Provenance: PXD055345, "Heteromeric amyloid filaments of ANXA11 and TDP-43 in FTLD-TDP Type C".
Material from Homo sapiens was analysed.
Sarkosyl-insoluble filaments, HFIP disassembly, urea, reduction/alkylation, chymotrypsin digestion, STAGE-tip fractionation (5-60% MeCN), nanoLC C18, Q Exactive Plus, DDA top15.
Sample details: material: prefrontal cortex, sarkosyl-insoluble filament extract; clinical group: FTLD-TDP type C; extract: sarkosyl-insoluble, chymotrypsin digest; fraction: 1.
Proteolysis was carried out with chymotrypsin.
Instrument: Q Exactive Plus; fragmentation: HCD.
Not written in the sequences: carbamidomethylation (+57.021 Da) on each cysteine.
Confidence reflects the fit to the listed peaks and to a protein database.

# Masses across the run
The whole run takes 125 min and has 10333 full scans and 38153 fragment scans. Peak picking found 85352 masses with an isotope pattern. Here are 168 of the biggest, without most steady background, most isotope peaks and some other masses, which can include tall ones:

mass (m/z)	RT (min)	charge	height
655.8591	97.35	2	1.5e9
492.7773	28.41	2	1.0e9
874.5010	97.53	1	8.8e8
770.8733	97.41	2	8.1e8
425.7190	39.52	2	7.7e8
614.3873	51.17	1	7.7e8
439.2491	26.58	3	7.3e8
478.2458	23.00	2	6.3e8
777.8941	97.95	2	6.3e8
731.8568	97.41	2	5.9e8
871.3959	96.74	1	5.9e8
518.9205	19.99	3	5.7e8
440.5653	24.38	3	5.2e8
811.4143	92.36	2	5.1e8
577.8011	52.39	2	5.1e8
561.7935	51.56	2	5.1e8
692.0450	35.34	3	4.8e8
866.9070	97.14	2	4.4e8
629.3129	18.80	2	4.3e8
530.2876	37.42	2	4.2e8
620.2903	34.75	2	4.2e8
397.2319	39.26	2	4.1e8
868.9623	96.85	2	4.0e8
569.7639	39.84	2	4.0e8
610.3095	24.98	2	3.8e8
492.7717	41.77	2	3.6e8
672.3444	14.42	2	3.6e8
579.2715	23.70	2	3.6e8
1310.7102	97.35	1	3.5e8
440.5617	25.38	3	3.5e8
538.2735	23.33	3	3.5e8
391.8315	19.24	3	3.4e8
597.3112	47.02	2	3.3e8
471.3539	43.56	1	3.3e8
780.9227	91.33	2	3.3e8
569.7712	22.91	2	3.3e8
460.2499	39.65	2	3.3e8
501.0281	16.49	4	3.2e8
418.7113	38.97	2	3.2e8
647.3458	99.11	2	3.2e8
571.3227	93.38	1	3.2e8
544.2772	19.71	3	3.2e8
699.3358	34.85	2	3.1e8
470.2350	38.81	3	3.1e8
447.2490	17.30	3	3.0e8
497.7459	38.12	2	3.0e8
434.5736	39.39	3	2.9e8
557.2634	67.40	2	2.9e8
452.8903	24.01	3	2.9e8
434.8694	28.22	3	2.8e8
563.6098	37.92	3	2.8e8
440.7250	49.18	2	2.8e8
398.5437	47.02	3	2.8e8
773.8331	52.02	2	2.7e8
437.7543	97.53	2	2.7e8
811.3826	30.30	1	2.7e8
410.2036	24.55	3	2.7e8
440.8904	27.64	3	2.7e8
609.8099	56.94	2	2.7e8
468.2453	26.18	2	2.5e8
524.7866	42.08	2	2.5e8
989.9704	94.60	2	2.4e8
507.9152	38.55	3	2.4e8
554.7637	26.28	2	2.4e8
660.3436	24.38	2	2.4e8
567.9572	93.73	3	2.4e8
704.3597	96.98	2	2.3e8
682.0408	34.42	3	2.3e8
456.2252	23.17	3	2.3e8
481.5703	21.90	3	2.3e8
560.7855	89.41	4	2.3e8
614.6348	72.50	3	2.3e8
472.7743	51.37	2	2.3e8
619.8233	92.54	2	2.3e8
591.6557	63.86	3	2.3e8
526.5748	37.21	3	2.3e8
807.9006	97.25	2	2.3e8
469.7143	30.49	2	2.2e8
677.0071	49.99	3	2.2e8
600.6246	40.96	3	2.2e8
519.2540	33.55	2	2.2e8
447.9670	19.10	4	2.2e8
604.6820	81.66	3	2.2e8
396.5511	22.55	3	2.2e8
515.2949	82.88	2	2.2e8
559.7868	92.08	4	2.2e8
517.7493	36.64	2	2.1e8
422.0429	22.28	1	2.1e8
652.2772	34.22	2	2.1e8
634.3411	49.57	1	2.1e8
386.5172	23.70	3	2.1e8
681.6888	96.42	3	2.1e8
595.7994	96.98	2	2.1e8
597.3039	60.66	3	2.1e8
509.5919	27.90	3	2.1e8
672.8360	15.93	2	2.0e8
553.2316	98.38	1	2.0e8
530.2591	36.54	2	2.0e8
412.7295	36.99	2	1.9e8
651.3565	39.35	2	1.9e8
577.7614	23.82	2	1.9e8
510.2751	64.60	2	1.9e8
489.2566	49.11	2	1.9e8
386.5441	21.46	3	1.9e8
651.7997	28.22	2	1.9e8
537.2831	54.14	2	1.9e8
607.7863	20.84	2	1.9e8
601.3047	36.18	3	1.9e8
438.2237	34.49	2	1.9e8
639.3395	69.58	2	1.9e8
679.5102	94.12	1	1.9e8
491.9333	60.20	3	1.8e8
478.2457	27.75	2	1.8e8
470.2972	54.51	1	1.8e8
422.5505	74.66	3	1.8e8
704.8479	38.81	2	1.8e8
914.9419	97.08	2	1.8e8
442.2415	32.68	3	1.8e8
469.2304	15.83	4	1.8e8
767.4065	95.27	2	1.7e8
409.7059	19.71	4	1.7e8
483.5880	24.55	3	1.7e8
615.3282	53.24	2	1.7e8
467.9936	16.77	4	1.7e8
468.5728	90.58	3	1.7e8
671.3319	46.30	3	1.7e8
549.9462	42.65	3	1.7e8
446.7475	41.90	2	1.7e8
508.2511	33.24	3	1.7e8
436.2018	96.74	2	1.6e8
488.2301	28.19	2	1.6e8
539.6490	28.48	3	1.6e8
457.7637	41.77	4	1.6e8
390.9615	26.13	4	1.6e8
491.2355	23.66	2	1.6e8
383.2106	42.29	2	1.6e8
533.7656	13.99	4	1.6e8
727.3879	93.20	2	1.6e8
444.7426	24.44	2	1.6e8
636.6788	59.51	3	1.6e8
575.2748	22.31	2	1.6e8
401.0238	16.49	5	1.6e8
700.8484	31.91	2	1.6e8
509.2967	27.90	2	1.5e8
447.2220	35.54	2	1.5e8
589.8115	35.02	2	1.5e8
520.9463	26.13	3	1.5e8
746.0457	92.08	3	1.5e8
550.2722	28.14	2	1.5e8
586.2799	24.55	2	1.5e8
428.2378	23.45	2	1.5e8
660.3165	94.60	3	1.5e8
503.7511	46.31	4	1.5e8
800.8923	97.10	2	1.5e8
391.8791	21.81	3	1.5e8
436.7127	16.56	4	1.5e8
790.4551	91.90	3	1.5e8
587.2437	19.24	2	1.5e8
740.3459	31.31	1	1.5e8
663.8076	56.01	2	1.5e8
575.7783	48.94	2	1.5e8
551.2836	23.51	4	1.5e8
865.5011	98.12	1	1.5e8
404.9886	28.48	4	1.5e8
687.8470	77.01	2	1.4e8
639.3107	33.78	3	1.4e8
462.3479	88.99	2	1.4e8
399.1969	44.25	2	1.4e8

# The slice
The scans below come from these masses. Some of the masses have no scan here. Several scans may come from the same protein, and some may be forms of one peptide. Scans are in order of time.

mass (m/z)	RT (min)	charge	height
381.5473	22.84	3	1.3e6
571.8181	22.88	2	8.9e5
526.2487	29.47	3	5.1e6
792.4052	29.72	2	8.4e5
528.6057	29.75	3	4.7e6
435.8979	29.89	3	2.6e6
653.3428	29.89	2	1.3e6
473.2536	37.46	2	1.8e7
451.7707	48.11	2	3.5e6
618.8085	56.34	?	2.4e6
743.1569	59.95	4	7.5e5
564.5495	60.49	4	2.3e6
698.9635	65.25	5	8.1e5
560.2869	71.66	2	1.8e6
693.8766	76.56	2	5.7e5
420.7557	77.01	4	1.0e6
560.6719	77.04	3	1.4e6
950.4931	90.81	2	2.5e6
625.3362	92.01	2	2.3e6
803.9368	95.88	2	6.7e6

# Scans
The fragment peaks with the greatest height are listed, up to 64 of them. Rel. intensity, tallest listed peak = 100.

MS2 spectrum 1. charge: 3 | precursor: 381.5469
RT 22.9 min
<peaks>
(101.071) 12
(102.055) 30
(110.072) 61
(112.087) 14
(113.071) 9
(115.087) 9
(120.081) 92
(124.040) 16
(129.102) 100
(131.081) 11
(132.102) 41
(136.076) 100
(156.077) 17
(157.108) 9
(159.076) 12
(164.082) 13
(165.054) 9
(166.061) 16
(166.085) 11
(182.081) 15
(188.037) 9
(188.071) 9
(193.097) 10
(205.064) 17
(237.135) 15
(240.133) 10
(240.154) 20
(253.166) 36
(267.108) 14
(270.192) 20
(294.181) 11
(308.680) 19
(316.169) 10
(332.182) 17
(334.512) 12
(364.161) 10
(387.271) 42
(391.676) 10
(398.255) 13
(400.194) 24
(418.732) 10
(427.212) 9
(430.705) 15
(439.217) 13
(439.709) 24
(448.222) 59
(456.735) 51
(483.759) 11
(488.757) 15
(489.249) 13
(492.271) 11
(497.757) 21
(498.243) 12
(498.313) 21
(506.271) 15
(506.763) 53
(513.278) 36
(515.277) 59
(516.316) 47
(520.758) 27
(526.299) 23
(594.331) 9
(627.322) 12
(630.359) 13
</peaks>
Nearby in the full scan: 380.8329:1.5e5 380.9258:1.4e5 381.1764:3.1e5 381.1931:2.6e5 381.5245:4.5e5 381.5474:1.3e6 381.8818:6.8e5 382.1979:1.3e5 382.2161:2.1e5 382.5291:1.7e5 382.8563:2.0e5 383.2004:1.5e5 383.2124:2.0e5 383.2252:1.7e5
Candidates, best first:
1) IRQDNERVL	0.99
Fragment matches:
132.10 → y1
387.27 → y3
516.32 → y4
630.36 → y5
515.28 → y8++
270.19 → b2
398.26 → b3
513.28 → b4
627.32 → b5
456.74 → b7++
506.27 → b8++
506.76 → y8-NH3++
253.17 → b2-NH3
448.22 → b7-NH3++
497.76 → b8-NH3++
400.19 → internal RQD
101.07 → imm Q
102.06 → imm E
112.09 → imm R-NH3

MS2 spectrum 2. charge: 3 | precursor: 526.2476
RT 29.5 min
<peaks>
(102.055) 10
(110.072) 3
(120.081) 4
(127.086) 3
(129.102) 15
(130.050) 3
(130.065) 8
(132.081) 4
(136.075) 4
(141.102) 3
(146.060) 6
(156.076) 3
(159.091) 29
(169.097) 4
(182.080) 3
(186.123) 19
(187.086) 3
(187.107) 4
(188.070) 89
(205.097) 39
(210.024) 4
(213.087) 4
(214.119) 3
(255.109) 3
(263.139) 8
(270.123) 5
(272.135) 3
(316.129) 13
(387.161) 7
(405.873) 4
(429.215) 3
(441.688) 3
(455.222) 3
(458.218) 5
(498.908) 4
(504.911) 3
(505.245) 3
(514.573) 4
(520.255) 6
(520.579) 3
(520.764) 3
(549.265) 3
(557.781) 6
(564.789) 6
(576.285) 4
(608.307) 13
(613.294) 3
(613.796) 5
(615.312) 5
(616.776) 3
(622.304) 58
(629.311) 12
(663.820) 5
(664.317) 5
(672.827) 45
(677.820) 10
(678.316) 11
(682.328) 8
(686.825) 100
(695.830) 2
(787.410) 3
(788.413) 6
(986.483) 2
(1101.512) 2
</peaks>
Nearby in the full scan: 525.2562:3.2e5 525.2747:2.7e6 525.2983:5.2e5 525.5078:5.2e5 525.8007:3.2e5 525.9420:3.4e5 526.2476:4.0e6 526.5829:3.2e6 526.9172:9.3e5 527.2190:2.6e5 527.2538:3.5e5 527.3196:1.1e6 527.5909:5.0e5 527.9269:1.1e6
Candidates, best first:
1) DRDGKERVTGEEW	0.95
Fragment matches:
205.10 → y1
272.14 → b2
387.16 → b3
429.22 → b7++
557.78 → b10++
622.30 → b11++
686.83 → b12++
187.09 → y1-H2O
316.13 → y2-H2O
255.11 → b2-NH3
549.27 → b10-NH3++
613.29 → b11-H2O++
613.80 → b11-NH3++
677.82 → b12-H2O++
678.32 → b12-NH3++
520.58 → prec-NH3+++
186.12 → internal GK
102.06 → imm E
159.09 → imm W

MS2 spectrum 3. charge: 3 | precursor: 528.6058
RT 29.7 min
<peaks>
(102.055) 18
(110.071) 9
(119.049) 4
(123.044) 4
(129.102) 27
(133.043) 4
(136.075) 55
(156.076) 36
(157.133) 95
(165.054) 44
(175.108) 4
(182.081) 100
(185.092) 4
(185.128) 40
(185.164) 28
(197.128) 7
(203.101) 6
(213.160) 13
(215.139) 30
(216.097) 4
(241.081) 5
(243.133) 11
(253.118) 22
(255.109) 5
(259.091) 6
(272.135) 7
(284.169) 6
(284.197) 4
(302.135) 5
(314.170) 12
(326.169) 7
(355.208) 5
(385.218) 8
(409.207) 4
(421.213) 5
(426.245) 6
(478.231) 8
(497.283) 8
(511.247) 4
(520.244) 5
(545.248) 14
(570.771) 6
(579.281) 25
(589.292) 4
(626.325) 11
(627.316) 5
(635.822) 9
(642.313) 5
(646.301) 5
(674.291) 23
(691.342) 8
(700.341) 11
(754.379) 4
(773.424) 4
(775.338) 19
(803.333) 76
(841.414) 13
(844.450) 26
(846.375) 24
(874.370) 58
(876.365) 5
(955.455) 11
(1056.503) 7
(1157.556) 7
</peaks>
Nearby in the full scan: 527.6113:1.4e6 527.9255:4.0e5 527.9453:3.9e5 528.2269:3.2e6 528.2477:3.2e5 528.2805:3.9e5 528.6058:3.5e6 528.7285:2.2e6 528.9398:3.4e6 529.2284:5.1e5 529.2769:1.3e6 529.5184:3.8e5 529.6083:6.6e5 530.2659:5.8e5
Candidates, best first:
1) AIEITTNSQEAAAKH	0.99
Fragment matches:
156.08 → y1
284.17 → y2
355.21 → y3
426.25 → y4
497.28 → y5
626.33 → y6
754.38 → y7
841.41 → y8
421.21 → y8++
955.46 → y9
478.23 → y9++
1056.50 → y10
1157.56 → y11
579.28 → y11++
635.82 → y12++
700.34 → y13++
185.13 → b2
314.17 → b3
520.24 → y10-NH3++
570.77 → y11-NH3++
691.34 → y13-H2O++
157.13 → a2
102.06 → imm E
110.07 → imm H

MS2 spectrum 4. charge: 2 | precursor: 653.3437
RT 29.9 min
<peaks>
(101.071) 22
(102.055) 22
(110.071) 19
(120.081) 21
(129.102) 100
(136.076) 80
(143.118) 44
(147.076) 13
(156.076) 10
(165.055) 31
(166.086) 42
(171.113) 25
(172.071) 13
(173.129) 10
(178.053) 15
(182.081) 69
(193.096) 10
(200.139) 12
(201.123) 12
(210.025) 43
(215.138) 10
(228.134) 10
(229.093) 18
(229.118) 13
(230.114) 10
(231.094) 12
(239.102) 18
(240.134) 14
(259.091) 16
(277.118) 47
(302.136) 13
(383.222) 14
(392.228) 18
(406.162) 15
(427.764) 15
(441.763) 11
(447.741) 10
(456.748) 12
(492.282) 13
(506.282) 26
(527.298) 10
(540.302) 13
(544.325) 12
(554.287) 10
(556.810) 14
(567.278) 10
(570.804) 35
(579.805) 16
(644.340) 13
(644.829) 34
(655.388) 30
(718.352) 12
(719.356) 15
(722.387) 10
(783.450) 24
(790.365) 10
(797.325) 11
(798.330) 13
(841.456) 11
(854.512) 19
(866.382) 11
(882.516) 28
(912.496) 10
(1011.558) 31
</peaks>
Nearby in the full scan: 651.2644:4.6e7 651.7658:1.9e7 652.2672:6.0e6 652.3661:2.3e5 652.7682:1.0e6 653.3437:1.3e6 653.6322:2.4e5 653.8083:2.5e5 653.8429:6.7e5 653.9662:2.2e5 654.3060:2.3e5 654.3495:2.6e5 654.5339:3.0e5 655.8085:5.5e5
Candidates, best first:
1) AVERAKQVEEF	0.99
Fragment matches:
166.09 → y1
171.11 → b2
527.30 → b5
655.39 → b6
783.45 → b7
392.23 → b7++
882.52 → b8
441.76 → b8++
1011.56 → b9
506.28 → b9++
570.80 → b10++
277.12 → y2-H2O
406.16 → y3-H2O
383.22 → b7-H2O++
143.12 → a2
644.34 → prec-H2O++
644.83 → prec-NH3++
101.07 → imm Q
102.06 → imm E
120.08 → imm F

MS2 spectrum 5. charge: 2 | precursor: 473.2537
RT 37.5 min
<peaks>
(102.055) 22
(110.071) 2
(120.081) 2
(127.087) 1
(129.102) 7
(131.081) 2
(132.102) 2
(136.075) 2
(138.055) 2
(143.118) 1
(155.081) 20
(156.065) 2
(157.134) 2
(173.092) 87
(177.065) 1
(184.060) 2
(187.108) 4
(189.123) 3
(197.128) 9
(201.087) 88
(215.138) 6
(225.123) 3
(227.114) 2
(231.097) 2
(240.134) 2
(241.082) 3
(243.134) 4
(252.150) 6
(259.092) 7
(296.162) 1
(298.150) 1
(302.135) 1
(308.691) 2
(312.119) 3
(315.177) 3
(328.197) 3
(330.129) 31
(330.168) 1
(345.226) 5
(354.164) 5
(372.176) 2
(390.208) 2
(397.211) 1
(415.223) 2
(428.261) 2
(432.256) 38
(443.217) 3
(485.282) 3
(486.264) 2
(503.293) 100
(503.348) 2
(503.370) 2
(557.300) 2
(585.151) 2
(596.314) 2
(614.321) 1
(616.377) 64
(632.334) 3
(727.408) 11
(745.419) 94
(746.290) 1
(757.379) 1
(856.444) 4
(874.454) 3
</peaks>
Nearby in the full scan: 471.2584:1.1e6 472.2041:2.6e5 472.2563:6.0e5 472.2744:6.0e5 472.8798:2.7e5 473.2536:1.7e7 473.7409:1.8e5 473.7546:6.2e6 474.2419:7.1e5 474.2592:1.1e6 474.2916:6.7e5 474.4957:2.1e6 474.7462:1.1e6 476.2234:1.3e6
Candidates, best first:
1) AEELASRGL	0.99
Fragment matches:
132.10 → y1
189.12 → y2
345.23 → y3
432.26 → y4
503.29 → y5
252.15 → y5++
616.38 → y6
308.69 → y6++
745.42 → y7
874.45 → y8
201.09 → b2
330.13 → b3
443.22 → b4
757.38 → b7
328.20 → y3-NH3
485.28 → y5-H2O
486.26 → y5-NH3
727.41 → y7-H2O
856.44 → y8-H2O
312.12 → b3-H2O
173.09 → a2
302.14 → a3
215.14 → internal EL-CO
225.12 → internal EL-H2O
231.10 → internal EE-CO
241.08 → internal EE-H2O
243.13 → internal EL
259.09 → internal EE
315.18 → internal ASR
354.16 → internal EEL-H2O
372.18 → internal EEL
428.26 → internal LASR
102.06 → imm E

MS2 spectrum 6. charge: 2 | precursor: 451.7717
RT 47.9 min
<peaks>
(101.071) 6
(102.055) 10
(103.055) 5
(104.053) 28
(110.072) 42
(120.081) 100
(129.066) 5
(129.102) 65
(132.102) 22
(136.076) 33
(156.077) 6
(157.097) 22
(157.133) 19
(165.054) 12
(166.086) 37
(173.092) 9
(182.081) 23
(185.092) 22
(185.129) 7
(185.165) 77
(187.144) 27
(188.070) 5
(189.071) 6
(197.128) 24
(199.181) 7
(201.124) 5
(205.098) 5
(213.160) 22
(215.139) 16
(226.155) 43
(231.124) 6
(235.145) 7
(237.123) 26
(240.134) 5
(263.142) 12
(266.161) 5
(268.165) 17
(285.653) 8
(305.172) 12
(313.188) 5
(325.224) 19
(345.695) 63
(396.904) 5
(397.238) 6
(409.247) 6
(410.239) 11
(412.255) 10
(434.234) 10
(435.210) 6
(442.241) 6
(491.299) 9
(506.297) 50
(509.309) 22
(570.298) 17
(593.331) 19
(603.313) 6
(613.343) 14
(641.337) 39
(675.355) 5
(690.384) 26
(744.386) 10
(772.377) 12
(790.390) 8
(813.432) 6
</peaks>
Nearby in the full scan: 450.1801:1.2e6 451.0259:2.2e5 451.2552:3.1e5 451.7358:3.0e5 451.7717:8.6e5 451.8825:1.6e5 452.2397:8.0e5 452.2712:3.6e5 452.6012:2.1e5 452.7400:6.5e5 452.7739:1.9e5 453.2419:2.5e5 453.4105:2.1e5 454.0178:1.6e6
Candidates, best first:
1) LVPSPKVY	0.99
Fragment matches:
182.08 → y1
409.25 → y3
506.30 → y4
593.33 → y5
690.38 → y6
345.70 → y6++
213.16 → b2
263.14 → y2-H2O
185.17 → a2
313.19 → internal SPK
325.22 → internal PKV
410.24 → internal PSPK
412.26 → internal SPKV
509.31 → internal PSPKV
136.08 → imm Y

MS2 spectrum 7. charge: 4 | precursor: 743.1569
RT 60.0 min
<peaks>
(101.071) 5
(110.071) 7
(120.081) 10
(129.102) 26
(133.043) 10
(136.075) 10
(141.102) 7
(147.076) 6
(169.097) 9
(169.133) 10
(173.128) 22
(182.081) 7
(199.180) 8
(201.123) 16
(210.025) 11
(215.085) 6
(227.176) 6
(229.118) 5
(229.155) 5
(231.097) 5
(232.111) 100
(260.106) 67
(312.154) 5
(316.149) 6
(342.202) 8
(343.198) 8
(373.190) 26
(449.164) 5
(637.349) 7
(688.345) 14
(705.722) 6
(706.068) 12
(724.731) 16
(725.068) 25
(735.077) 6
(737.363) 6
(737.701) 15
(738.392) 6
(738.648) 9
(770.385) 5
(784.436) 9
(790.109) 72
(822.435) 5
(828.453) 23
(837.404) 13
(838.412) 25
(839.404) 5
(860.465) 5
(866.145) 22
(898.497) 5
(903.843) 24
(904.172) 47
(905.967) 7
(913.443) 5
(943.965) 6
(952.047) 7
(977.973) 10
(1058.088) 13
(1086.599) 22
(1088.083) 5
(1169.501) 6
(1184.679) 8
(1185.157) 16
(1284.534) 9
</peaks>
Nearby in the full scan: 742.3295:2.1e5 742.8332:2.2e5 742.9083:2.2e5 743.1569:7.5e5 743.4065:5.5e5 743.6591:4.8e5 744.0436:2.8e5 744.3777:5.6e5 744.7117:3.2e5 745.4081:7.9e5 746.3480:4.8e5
Candidates, best first:
1) CVILDPVGPDGKNQLGQKRVVKGEKSF at M+1	0.90
Fragment matches:
952.05 → y17++
1058.09 → y19++
705.72 → y19+++
1086.60 → y20++
724.73 → y20+++
790.11 → y22+++
828.45 → y23+++
866.15 → y24+++
903.84 → y25+++
260.11 → b2
373.19 → b3
1088.08 → b20++
133.04 → a1
232.11 → a2
738.65 → prec-NH3++++
199.18 → internal IL-CO
201.12 → internal LD-CO
227.18 → internal IL
229.12 → internal LD
312.15 → internal DPV
342.20 → internal ILD
101.07 → imm Q
120.08 → imm F
725.07 → y20+++ M+1
904.17 → y25+++ M+1

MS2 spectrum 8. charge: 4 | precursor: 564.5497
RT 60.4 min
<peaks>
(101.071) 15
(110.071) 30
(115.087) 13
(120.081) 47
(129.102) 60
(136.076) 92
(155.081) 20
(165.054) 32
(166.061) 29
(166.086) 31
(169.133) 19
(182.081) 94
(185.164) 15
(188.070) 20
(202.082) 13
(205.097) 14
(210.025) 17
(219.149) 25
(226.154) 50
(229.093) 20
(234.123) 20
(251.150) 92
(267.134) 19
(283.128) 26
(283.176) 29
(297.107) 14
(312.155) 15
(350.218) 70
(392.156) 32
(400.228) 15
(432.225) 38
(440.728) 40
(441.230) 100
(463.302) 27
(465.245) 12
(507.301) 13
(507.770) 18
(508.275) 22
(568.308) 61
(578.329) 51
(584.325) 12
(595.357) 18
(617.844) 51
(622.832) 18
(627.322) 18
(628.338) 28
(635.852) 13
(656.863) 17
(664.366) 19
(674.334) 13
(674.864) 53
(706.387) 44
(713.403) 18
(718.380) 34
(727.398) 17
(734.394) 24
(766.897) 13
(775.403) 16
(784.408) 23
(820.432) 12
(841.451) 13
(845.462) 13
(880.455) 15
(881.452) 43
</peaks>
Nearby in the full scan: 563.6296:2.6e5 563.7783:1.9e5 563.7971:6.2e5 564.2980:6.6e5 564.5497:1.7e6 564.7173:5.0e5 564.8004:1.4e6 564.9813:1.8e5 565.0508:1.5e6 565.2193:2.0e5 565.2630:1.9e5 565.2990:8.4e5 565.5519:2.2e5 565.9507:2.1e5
Candidates, best first:
1) IHVLDQNSNVSRVEVGPKTY	0.99
Fragment matches:
182.08 → y1
283.13 → y2
508.28 → y4
664.37 → y6
568.31 → y10++
617.84 → y11++
674.86 → y12++
718.38 → y13++
775.40 → y14++
251.15 → b2
350.22 → b3
463.30 → b4
578.33 → b5
706.39 → b6
820.43 → b7
155.08 → internal GP
202.08 → internal NS
226.15 → internal PK
283.18 → internal GPK
465.25 → internal HVLD
101.07 → imm Q
110.07 → imm H
136.08 → imm Y

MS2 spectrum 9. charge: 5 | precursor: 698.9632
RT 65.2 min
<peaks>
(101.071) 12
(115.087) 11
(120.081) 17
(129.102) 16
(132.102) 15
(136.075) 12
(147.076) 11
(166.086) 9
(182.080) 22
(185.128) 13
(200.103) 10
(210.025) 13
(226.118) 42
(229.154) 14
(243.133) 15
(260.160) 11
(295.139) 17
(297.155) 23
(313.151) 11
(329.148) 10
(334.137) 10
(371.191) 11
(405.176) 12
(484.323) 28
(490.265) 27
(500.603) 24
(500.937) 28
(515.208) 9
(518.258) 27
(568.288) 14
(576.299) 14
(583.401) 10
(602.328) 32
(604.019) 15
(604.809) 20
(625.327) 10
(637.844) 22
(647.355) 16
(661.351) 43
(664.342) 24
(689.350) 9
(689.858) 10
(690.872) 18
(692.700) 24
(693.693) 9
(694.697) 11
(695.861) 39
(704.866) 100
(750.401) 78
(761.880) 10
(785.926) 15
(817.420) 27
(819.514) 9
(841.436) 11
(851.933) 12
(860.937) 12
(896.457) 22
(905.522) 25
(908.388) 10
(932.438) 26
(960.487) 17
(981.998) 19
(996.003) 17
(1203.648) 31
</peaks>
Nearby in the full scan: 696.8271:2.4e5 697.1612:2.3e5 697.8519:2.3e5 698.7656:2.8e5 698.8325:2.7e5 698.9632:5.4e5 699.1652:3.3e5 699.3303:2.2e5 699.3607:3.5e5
Candidates, best first:
1) GRRVASGPSPGEGISPQSAQAPQAPGDN[Deamidated]HVVPVLR at M+1	0.90
Fragment matches:
484.32 → y4
819.51 → y7
1203.65 → y11
602.33 → y11++
637.84 → y12++
750.40 → y14++
500.60 → y14+++
785.93 → y15++
694.70 → y20+++
576.30 → b12++
604.81 → b13++
661.35 → b14++
704.87 → b15++
817.42 → b17++
860.94 → b18++
896.46 → b19++
960.49 → b20++
996.00 → b21++
664.34 → b21+++
841.44 → y16-NH3++
695.86 → b15-H2O++
851.93 → b18-H2O++
200.10 → internal AQ
226.12 → internal PQ
295.14 → internal SPQ-H2O
297.16 → internal QAP
313.15 → internal SPQ
101.07 → imm Q
500.94 → y14+++ M+1

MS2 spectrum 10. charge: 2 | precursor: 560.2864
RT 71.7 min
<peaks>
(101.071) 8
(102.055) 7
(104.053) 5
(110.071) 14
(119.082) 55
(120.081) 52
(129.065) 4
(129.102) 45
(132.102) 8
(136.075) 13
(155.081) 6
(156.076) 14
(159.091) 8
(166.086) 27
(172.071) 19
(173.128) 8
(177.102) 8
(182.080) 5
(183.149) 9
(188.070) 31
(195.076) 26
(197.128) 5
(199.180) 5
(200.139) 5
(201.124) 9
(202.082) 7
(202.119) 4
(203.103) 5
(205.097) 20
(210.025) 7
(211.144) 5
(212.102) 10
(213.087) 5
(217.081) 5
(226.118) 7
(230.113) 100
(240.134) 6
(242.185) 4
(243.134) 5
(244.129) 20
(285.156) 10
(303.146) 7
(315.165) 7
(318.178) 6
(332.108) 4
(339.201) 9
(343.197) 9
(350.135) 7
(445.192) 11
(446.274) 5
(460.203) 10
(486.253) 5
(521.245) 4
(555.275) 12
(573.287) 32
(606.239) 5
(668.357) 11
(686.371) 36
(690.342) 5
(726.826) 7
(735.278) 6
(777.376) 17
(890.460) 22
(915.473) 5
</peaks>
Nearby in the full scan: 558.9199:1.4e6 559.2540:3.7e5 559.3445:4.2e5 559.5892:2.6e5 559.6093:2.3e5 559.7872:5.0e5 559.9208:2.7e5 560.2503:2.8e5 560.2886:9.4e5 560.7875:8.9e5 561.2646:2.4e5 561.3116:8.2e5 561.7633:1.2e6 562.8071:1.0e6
Candidates, best first:
1) TQLSEDKLW	0.99
Fragment matches:
205.10 → y1
318.18 → y2
446.27 → y3
690.34 → y5
777.38 → y6
890.46 → y7
230.11 → b2
343.20 → b3
915.47 → b8
212.10 → b2-H2O
213.09 → b2-NH3
202.12 → a2
332.11 → internal SED
445.19 → internal LSED
460.20 → internal SEDK
486.25 → internal EDKL
101.07 → imm Q
102.06 → imm E
159.09 → imm W

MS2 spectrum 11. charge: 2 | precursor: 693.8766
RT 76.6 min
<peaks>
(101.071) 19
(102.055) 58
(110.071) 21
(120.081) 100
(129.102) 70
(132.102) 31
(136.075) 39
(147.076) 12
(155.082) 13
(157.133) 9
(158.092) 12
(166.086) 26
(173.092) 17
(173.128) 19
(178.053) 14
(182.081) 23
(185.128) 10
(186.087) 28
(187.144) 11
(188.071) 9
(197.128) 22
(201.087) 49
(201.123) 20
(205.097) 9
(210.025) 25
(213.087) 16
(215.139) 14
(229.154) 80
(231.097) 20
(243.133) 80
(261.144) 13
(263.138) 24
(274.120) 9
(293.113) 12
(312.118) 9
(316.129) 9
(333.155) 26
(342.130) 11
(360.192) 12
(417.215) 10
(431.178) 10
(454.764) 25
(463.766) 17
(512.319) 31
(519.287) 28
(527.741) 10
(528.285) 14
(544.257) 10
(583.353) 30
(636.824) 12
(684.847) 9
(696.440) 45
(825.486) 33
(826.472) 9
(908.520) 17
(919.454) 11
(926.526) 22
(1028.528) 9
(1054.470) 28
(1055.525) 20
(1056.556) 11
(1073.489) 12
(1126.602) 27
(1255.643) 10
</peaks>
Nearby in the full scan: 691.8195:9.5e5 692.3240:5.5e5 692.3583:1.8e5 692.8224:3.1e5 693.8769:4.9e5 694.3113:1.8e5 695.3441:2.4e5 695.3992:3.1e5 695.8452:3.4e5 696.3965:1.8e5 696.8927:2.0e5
Candidates, best first:
1) KAQALAIETEAEL	0.99
Fragment matches:
132.10 → y1
261.14 → y2
512.32 → b5
583.35 → b6
696.44 → b7
825.49 → b8
926.53 → b9
463.77 → b9++
528.29 → b10++
1126.60 → b11
1255.64 → b12
243.13 → y2-H2O
544.26 → y5-H2O
908.52 → b9-H2O
454.76 → b9-H2O++
519.29 → b10-H2O++
431.18 → internal ETEA
101.07 → imm Q
102.06 → imm E

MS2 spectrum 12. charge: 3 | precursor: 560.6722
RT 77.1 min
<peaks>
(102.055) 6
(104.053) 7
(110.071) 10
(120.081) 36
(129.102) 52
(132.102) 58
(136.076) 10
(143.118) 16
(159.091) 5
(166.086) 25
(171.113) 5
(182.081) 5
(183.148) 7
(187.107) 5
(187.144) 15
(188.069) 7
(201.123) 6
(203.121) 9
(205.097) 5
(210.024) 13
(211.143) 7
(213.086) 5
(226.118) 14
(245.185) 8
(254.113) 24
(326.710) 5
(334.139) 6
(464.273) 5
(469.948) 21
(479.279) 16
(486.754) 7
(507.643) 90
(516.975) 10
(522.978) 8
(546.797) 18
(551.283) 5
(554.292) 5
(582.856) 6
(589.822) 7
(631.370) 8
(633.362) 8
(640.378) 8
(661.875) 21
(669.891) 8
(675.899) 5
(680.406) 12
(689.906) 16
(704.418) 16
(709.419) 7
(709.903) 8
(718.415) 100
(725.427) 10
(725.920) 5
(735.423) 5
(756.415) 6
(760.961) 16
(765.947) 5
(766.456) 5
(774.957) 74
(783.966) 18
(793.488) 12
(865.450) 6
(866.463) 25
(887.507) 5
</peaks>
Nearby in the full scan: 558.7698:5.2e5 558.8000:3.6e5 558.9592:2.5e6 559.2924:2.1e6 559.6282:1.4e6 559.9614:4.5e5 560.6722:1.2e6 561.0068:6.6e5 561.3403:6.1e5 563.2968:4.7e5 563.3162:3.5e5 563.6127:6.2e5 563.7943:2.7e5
Candidates, best first:
1) LPIREALKDKDVGIL	0.99
Fragment matches:
132.10 → y1
245.19 → y2
783.97 → y14++
522.98 → y14+++
211.14 → b2
680.41 → b6
793.49 → b7
582.86 → b10++
689.91 → b12++
718.42 → b13++
774.96 → b14++
669.89 → y12-H2O++
631.37 → b11-H2O++
709.90 → b13-NH3++
765.95 → b14-H2O++
183.15 → a2
102.06 → imm E
766.46 → b14-H2O++ M+1

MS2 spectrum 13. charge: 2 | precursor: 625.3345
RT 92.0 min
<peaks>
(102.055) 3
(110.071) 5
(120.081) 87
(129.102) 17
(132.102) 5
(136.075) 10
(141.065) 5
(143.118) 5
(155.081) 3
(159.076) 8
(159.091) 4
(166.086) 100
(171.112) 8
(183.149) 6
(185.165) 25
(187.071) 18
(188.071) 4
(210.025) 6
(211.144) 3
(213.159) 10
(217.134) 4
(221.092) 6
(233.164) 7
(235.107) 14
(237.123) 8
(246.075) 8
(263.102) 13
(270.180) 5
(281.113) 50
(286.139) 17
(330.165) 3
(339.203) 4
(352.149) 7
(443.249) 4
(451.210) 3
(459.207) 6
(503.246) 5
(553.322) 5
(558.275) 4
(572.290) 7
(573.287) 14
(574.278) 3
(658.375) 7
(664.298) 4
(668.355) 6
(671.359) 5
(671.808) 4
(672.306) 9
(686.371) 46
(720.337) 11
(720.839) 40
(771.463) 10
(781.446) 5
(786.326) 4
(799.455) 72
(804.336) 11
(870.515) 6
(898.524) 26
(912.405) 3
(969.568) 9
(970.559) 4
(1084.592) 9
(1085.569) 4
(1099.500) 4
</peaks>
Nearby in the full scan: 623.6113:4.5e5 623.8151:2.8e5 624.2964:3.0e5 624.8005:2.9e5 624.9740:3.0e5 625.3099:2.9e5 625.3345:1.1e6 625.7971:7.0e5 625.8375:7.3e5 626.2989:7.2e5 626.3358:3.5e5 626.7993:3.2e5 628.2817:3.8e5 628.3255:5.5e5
Candidates, best first:
1) KVETDIIVADF	0.99
Fragment matches:
166.09 → y1
281.11 → y2
352.15 → y3
573.29 → b5
686.37 → b6
799.46 → b7
898.52 → b8
969.57 → b9
1084.59 → b10
263.10 → y2-H2O
211.14 → b2-NH3
339.20 → b3-H2O
668.36 → b6-H2O
781.45 → b7-H2O
658.38 → a6
771.46 → a7
143.12 → internal VA-CO
159.08 → internal AD-CO
171.11 → internal VA
185.17 → internal IV-CO
187.07 → internal AD
213.16 → internal IV
286.14 → internal VAD
330.17 → internal VET
443.25 → internal TDII
459.21 → internal ETDI
102.06 → imm E
120.08 → imm F

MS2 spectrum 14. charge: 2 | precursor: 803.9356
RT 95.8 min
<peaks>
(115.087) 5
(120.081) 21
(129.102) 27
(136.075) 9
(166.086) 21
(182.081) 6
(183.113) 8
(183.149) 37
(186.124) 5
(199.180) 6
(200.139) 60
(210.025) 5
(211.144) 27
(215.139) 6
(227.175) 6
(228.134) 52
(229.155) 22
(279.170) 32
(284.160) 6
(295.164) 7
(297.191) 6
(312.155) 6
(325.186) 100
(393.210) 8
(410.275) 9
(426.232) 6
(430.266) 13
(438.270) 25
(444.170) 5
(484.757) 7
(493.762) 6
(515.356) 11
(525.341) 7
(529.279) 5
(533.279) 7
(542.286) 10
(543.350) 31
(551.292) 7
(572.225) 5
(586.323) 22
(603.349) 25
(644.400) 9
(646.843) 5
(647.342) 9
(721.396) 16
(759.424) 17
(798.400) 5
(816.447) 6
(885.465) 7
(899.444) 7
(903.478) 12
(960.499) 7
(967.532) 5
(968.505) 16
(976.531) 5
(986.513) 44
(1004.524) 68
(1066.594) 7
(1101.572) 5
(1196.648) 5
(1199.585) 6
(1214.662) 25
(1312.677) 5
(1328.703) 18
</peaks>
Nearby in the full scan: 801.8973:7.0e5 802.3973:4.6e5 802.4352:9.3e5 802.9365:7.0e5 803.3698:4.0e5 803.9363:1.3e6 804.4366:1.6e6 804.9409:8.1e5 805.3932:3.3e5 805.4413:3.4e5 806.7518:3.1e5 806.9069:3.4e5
Candidates, best first:
1) KSTLITDGSTPINLF	0.99
Fragment matches:
166.09 → y1
279.17 → y2
393.21 → y3
603.35 → y5
430.27 → b4
543.35 → b5
644.40 → b6
759.42 → b7
816.45 → b8
903.48 → b9
1004.52 → b10
1101.57 → b11
551.29 → b11++
1214.66 → b12
1328.70 → b13
721.40 → b14++
586.32 → y5-NH3
525.34 → b5-H2O
885.47 → b9-H2O
986.51 → b10-H2O
493.76 → b10-H2O++
542.29 → b11-H2O++
1196.65 → b12-H2O
515.36 → a5
976.53 → a10
183.15 → internal PI-CO
199.18 → internal LI-CO
200.14 → internal IN-CO
211.14 → internal PI
215.14 → internal TL
227.18 → internal LI
228.13 → internal IN
325.19 → internal PIN
426.23 → internal TPIN
438.27 → internal PINL
120.08 → imm F

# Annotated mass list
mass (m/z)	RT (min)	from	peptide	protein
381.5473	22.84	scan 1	IRQDNERVL	MVP
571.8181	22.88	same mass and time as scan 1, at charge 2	IRQDNERVL	MVP
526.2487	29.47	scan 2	DRDGKERVTGEEW	MVP
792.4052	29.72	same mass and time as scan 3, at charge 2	AIEITTNSQEAAAKH	MVP
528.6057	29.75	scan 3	AIEITTNSQEAAAKH	MVP
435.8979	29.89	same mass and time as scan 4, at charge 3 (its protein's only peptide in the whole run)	AVERAKQVEEF	NEK1 (rests on one peptide)
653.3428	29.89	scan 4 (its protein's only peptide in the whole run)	AVERAKQVEEF	NEK1 (rests on one peptide)
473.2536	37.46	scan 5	AEELASRGL	HSDL1
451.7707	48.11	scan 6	LVPSPKVY	HSDL1
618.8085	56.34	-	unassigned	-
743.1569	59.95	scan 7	CVILDPVGPDGKNQLGQKRVVKGEKSF at M+1	MVP
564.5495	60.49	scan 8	IHVLDQNSNVSRVEVGPKTY	MVP
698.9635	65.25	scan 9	GRRVASGPSPGEGISPQSAQAPQAPGDN[Deamidated]HVVPVLR at M+1	MVP
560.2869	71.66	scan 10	TQLSEDKLW	HSDL1
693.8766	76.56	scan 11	KAQALAIETEAEL	MVP
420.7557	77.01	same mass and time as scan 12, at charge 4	LPIREALKDKDVGIL	HSDL1
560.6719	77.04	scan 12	LPIREALKDKDVGIL	HSDL1
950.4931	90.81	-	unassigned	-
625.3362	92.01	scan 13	KVETDIIVADF	HSDL1
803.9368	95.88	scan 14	KSTLITDGSTPINLF	MVP

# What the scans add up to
- Scans 1, 2, 3, 7, 8, 9, 11 and 14: 8 peptides of Major vault protein (MVP, Q14764). These scans cover residues 16-44, 184-196, 282-308, 661-675, 747-759, 828-842 and 859-893 of its 893 residues.
- Scans 5, 6, 10, 12 and 13: 5 peptides of Inactive hydroxysteroid dehydrogenase-like protein 1 (HSDL1, Q3SXM5). These scans cover residues 84-92, 116-126, 134-148, 163-171 and 268-275 of its 330 residues.